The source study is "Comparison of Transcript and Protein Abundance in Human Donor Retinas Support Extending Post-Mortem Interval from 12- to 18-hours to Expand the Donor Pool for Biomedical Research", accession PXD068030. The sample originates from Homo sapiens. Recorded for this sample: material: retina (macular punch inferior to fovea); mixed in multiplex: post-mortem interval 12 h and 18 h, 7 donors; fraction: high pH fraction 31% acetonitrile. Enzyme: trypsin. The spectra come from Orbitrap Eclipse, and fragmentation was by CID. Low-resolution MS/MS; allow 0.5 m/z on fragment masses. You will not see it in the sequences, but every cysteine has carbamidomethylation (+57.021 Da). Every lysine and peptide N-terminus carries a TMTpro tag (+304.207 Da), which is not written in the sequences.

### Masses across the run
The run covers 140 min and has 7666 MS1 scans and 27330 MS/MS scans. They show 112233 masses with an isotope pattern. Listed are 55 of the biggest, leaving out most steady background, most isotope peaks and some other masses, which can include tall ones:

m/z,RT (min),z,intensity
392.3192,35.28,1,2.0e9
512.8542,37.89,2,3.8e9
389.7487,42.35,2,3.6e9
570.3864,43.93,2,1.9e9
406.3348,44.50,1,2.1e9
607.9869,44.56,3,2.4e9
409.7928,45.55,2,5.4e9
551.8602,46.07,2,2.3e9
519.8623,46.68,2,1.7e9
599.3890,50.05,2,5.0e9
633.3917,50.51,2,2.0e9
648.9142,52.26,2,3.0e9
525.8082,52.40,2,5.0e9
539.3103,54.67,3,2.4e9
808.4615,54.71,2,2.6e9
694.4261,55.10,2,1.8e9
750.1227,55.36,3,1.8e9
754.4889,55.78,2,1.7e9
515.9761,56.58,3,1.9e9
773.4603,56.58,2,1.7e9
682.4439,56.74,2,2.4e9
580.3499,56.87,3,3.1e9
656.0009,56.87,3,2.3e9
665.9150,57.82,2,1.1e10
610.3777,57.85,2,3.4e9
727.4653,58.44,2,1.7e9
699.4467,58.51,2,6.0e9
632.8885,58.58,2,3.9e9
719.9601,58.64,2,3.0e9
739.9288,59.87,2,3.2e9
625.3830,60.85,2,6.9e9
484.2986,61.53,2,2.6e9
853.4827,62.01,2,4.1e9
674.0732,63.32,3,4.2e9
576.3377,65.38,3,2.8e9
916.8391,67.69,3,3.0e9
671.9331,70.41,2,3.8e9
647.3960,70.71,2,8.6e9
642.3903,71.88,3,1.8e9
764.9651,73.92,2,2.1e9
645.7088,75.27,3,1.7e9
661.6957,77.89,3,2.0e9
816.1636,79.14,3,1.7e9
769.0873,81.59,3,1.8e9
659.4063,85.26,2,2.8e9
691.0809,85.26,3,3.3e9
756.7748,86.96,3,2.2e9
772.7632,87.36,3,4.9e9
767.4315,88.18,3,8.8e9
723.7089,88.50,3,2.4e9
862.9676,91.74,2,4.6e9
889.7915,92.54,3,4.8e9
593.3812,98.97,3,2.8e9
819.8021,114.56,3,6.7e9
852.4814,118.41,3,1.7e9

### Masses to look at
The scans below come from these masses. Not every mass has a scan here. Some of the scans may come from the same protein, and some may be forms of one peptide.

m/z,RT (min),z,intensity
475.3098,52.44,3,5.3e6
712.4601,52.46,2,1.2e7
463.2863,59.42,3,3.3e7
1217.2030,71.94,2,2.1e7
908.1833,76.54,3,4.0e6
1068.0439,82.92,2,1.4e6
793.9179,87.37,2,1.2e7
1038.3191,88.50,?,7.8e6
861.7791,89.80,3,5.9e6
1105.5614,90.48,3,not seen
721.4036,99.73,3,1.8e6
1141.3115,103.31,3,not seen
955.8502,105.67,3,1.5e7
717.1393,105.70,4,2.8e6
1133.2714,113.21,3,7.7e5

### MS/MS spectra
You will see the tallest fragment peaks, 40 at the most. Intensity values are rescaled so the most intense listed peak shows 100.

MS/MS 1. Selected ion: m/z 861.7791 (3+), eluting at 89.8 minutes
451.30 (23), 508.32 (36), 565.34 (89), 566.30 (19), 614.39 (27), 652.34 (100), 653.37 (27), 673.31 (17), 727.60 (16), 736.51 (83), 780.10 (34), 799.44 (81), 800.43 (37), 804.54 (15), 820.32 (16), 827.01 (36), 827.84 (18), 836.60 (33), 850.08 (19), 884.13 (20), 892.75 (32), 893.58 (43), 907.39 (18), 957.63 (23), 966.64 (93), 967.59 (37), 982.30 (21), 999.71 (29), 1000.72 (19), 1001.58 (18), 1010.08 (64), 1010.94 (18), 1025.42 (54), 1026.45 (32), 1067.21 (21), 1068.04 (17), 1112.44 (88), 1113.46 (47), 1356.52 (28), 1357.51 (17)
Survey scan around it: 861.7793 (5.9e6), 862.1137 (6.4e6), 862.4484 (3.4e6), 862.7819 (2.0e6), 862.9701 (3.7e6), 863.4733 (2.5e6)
Ion assignments: 451.30 (y1); 508.32 (y2); 565.34 (y3); 566.30 (y3 M+1); 614.39 (y11^2+); 652.34 (y4); 653.37 (y4 M+1); 736.51 (y13^2+); 780.10 (y14^2+); 799.44 (y5); 800.43 (y5 M+1); 836.60 (b14^2+); 884.13 (b15-H2O^2+); 892.75 (b15^2+); 957.63 (b16-H2O^2+); 966.64 (b16^2+); 1010.08 (b17^2+); 1025.42 (b6); 1067.21 (b19^2+); 1112.44 (b7); 1113.46 (b7 M+1); 1356.52 (b9); 1357.51 (b9 M+1)
Possible identities:
  LTDEDFSPFGSGGGLFSGGK | 0.90
Source protein: WASH complex subunit 2A (WASHC2A, Q641Q2) (or a close relative)

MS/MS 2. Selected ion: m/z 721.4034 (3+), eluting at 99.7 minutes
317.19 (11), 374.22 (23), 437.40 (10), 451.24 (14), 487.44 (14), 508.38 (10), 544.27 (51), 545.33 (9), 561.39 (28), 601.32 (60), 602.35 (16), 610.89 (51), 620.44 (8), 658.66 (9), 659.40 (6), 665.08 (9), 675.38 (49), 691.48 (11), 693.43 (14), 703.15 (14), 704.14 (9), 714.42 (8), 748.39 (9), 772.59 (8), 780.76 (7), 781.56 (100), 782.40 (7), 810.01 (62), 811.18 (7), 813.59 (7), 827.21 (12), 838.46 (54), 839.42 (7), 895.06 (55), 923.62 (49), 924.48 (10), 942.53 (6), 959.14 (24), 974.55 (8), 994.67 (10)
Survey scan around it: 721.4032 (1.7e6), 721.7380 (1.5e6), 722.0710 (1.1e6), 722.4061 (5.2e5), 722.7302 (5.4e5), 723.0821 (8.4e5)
Ion assignments: 317.19 (y3); 374.22 (y4); 487.44 (y5); 544.27 (y6); 545.33 (y6 M+1); 601.32 (y7); 610.89 (b9^2+); 620.44 (b3); 659.40 (y13^2+); 675.38 (b10^2+); 691.48 (b4); 714.42 (y8); 748.39 (b5); 781.56 (b12^2+); 810.01 (b13^2+); 813.59 (y9); 838.46 (b14^2+); 895.06 (b15^2+); 923.62 (b16^2+); 942.53 (y10); 959.14 (b17^2+); 974.55 (b7); 994.67 (b18^2+)
Possible identities:
  LAMAGPEFVEVIGGLGAAR | 0.99
Source protein: Mitochondrial inner membrane m-AAA protease component paraplegin (SPG7, Q9UQ90)

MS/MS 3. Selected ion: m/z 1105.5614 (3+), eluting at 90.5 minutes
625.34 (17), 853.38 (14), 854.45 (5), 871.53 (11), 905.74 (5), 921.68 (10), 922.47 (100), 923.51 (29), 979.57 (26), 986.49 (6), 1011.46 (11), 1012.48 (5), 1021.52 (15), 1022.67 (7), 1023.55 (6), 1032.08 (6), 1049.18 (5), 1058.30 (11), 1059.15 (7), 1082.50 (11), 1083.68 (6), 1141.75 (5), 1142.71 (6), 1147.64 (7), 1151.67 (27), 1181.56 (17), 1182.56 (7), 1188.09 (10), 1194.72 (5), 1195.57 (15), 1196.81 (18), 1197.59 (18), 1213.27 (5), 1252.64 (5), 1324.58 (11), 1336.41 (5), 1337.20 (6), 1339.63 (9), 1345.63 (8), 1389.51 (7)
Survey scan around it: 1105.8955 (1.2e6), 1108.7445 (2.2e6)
Ion assignments: 625.34 (y3); 853.38 (b5); 854.45 (b5 M+1); 871.53 (b14^2+); 922.47 (y6); 923.51 (y6 M+1); 979.57 (b16-H2O^2+); 1011.46 (b7); 1012.48 (b7 M+1); 1021.52 (y7); 1022.67 (y7 M+1); 1032.08 (b17^2+); 1082.50 (b8); 1083.68 (b8 M+1); 1147.64 (b19^2+); 1181.56 (y8); 1182.56 (y8 M+1); 1188.09 (y20^2+ or b20-H2O^2+); 1195.57 (b9); 1196.81 (b20^2+); 1252.64 (y9); 1324.58 (b10); 1339.63 (y10); 1345.63 (b23^2+)
Possible identities:
  NFSSISAALEDSQSSFSACVPSLSSK | 0.90
Source protein: Conserved oligomeric Golgi complex subunit 2 (COG2, Q14746)

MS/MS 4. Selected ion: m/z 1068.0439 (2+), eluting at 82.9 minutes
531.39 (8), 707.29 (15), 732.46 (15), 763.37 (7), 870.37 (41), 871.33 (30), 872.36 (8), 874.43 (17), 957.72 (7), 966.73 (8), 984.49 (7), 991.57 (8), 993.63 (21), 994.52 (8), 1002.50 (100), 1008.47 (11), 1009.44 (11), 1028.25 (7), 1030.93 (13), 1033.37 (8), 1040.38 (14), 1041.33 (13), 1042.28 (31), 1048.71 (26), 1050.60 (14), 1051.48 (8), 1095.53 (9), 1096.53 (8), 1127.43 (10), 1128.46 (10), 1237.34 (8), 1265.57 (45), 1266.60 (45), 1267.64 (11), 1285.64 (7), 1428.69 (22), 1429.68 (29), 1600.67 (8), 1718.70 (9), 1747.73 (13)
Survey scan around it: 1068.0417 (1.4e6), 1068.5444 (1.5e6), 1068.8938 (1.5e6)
Ion assignments: 531.39 (b2); 707.29 (y7); 763.37 (b4); 870.37 (y8); 1008.47 (b7); 1040.38 (y10); 1095.53 (b8); 1096.53 (b8 M+1); 1127.43 (y11); 1265.57 (b10); 1266.60 (b10 M+1); 1285.64 (y13); 1428.69 (b11)
Possible identities:
  IIMTSSASGIYGNFGQAN | 0.90
Source protein: Peroxisomal multifunctional enzyme type 2 (HSD17B4, P51659)

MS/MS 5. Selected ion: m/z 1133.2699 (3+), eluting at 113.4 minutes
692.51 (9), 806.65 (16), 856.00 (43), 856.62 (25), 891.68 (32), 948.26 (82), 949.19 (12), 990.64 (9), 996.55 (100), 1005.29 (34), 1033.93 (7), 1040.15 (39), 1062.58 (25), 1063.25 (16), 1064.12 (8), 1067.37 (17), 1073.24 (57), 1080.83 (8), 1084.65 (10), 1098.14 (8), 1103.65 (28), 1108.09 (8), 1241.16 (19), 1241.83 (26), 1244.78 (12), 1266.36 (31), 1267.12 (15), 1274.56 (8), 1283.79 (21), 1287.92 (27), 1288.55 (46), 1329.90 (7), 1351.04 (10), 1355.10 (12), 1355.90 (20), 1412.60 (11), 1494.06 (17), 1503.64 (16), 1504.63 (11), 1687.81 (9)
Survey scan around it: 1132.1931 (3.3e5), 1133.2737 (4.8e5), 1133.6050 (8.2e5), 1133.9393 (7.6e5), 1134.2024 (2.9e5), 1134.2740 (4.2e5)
Ion assignments: 692.51 (b8^2+); 806.65 (b10^2+); 856.00 (b11^2+); 891.68 (b12^2+); 948.26 (b13^2+); 1005.29 (b14^2+); 1062.58 (b15^2+); 1241.16 (b18^2+); 1274.56 (y10); 1355.10 (b20^2+); 1412.60 (b21^2+); 1494.06 (b22^2+); 1503.64 (y12); 1504.63 (y12 M+1); 1687.81 (y14)
Possible identities:
  AAFNSGKVDIVAINDPFIDLNYMVY | 0.90
Source protein: Glyceraldehyde-3-phosphate dehydrogenase (GAPDH, P04406)

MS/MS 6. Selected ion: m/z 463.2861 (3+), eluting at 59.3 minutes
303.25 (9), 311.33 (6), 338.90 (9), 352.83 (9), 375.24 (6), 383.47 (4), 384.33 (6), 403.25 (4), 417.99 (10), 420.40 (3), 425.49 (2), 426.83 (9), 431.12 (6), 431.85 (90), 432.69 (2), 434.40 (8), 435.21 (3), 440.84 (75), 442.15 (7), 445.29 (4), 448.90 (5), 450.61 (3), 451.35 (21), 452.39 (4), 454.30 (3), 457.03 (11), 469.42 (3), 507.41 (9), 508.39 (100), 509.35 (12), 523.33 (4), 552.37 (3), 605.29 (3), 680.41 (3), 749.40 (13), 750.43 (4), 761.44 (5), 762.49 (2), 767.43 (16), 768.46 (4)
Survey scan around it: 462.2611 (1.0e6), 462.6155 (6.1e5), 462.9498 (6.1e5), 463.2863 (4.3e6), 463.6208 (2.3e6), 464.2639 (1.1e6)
Ion assignments: 352.83 (y4-H2O^2+); 431.85 (b5-H2O^2+); 434.40 (y1-NH3); 435.21 (y1-NH3 M+1); 440.84 (b5^2+); 451.35 (y1); 508.39 (y2); 509.35 (y2 M+1)
Possible identities:
  FTIVDGK | 0.80
  VVYVDGK | 0.05
  VFESIGK | 0.05
Source protein: Mitochondrial inner membrane m-AAA protease component paraplegin (SPG7, Q9UQ90), if the peptide is right

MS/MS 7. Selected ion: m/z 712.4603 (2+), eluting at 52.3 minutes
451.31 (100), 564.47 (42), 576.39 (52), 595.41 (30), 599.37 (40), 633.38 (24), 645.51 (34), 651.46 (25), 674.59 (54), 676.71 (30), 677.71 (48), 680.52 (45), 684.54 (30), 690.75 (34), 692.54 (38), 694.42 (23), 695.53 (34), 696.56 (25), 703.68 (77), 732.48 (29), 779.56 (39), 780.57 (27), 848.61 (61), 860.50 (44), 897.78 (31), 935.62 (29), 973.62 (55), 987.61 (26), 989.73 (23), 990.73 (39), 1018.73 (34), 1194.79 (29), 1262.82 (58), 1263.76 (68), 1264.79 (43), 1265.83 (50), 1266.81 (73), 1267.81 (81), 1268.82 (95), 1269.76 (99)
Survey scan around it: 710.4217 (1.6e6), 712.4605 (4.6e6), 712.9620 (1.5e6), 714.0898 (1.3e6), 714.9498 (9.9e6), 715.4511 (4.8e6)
Ion assignments: 451.31 (y1); 564.47 (y2); 576.39 (b3); 633.38 (b4); 692.54 (y3); 703.68 (precursor-H2O^2+); 732.48 (b5); 848.61 (y5); 860.50 (b6); 973.62 (b7); 1018.73 (y7)
Possible identities:
  TGIGVQLK | 0.90

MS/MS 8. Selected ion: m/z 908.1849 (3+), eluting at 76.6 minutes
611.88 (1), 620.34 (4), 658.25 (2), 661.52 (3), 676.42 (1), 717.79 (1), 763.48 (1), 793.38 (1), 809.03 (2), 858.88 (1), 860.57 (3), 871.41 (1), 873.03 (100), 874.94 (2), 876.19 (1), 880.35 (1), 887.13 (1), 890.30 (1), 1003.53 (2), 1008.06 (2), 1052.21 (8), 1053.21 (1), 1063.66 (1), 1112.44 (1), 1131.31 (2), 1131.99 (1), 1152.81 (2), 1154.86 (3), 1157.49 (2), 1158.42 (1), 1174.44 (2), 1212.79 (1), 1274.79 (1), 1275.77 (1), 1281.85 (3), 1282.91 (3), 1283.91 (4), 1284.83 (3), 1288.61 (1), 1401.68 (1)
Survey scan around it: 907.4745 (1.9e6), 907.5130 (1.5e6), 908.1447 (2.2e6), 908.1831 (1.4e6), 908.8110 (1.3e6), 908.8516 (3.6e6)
Ion assignments: 620.34 (b3); 661.52 (b7^2+); 860.57 (b11^2+); 1003.53 (y8); 1052.21 (y16^2+); 1157.49 (y10-NH3); 1158.42 (y10-NH3 M+1)
Possible identities:
  AEN[+0.9840]GKLVINGNPITIFQER | 0.85
Source protein: Glyceraldehyde-3-phosphate dehydrogenase (GAPDH, P04406)

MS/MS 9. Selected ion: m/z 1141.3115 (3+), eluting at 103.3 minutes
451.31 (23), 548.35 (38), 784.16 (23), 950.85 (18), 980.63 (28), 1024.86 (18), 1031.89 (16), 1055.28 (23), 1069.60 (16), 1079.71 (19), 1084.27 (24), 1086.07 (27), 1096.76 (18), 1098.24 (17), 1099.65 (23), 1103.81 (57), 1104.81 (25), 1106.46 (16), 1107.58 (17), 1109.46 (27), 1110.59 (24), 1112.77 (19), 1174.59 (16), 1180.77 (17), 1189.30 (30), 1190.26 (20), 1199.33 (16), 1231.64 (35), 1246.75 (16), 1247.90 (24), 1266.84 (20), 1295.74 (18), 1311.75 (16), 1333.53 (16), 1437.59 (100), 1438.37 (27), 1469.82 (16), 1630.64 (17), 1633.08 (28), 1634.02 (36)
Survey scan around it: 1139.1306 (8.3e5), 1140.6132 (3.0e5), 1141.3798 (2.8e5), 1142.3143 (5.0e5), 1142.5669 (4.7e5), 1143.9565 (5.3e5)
Ion assignments: 451.31 (y1); 548.35 (y2); 784.16 (b11^2+); 980.63 (y3); 1079.71 (y4); 1109.46 (b7); 1110.59 (b7 M+1); 1180.77 (y5); 1437.59 (b20^2+)
Possible identities:
  TLESNLFDDNIDIFADLTVKPK isolated at M+1 | 0.65
Source protein: WASH complex subunit 2A (WASHC2A, Q641Q2) (or a close relative), if the peptide is right

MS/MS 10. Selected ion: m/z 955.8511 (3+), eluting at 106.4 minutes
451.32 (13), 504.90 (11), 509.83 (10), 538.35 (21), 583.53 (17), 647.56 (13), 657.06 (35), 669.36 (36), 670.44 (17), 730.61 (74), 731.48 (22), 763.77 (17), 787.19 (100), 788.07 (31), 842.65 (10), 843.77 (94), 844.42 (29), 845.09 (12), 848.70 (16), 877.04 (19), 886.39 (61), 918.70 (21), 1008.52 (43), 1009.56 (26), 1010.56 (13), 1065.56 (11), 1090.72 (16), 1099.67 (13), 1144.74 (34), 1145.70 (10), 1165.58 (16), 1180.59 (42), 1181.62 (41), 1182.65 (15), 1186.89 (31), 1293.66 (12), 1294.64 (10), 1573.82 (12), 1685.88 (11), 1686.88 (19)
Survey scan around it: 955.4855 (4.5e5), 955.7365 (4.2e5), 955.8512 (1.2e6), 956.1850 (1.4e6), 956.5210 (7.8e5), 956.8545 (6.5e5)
Ion assignments: 451.32 (y1); 504.90 (y6^2+); 509.83 (b8^2+); 538.35 (y2); 647.56 (y9^2+); 657.06 (b10^2+); 669.36 (y3); 670.44 (y3 M+1); 730.61 (b11^2+); 787.19 (b12^2+); 843.77 (b13^2+); 1008.52 (y6); 1009.56 (y6 M+1); 1065.56 (y7); 1165.58 (b9); 1180.59 (y8); 1293.66 (y9); 1294.64 (y9 M+1); 1685.88 (b13)
Possible identities:
  AVANETGAFFFLIN[+0.9840]GPEIMSK | 0.90
Source protein: Transitional endoplasmic reticulum ATPase (VCP, P55072)

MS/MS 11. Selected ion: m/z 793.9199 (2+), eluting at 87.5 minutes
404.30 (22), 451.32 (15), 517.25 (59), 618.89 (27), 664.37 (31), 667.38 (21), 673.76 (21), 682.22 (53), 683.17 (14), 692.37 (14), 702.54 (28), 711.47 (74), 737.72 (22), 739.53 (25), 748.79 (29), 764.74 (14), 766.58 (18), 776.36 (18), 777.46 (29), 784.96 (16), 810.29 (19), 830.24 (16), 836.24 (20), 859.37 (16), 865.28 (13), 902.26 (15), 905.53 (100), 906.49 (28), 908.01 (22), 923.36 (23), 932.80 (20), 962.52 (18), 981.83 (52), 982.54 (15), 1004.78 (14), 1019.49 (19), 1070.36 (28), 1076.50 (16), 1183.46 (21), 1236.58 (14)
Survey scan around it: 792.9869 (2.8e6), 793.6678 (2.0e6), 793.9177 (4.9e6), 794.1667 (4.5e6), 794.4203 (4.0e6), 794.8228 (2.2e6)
Ion assignments: 404.30 (b1); 517.25 (b2); 664.37 (b3); 682.22 (y7); 683.17 (y7 M+1); 777.46 (b4); 784.96 (precursor-H2O^2+); 810.29 (y8); 905.53 (b5); 906.49 (b5 M+1); 923.36 (y9); 962.52 (b6); 1019.49 (b7); 1070.36 (y10); 1076.50 (b8); 1183.46 (y11); 1236.58 (b9)
Possible identities:
  VIFLQGGGCGQF | 0.99
Source protein: Phosphoserine aminotransferase (PSAT1, Q9Y617)

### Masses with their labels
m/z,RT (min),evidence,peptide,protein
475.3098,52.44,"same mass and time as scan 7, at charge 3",TGIGVQLK,-
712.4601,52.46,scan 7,TGIGVQLK,-
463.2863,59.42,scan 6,FTIVDGK (uncertain),"SPG7, if the peptide is right"
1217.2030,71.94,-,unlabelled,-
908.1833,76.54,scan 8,AEN[+0.9840]GKLVINGNPITIFQER,GAPDH
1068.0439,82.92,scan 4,IIMTSSASGIYGNFGQAN,HSD17B4
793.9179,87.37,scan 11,VIFLQGGGCGQF,PSAT1
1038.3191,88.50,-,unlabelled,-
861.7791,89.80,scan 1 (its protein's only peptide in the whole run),LTDEDFSPFGSGGGLFSGGK,WASHC2A (or a close relative) (rests on one peptide)
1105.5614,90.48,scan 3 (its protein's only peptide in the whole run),NFSSISAALEDSQSSFSACVPSLSSK,COG2 (rests on one peptide)
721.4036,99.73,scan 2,LAMAGPEFVEVIGGLGAAR,SPG7
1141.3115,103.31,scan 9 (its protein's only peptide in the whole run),TLESNLFDDNIDIFADLTVKPK isolated at M+1 (uncertain),"WASHC2A (or a close relative), if the peptide is right (rests on one peptide)"
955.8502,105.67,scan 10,AVANETGAFFFLIN[+0.9840]GPEIMSK,VCP
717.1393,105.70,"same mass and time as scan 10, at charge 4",AVANETGAFFFLIN[+0.9840]GPEIMSK,VCP
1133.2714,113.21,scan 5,AAFNSGKVDIVAINDPFIDLNYMVY,GAPDH

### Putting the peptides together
- Scans 5 and 8: 2 peptides of Glyceraldehyde-3-phosphate dehydrogenase (GAPDH, P04406). These scans cover residues 21-45 and 62-80 of its 335 residues.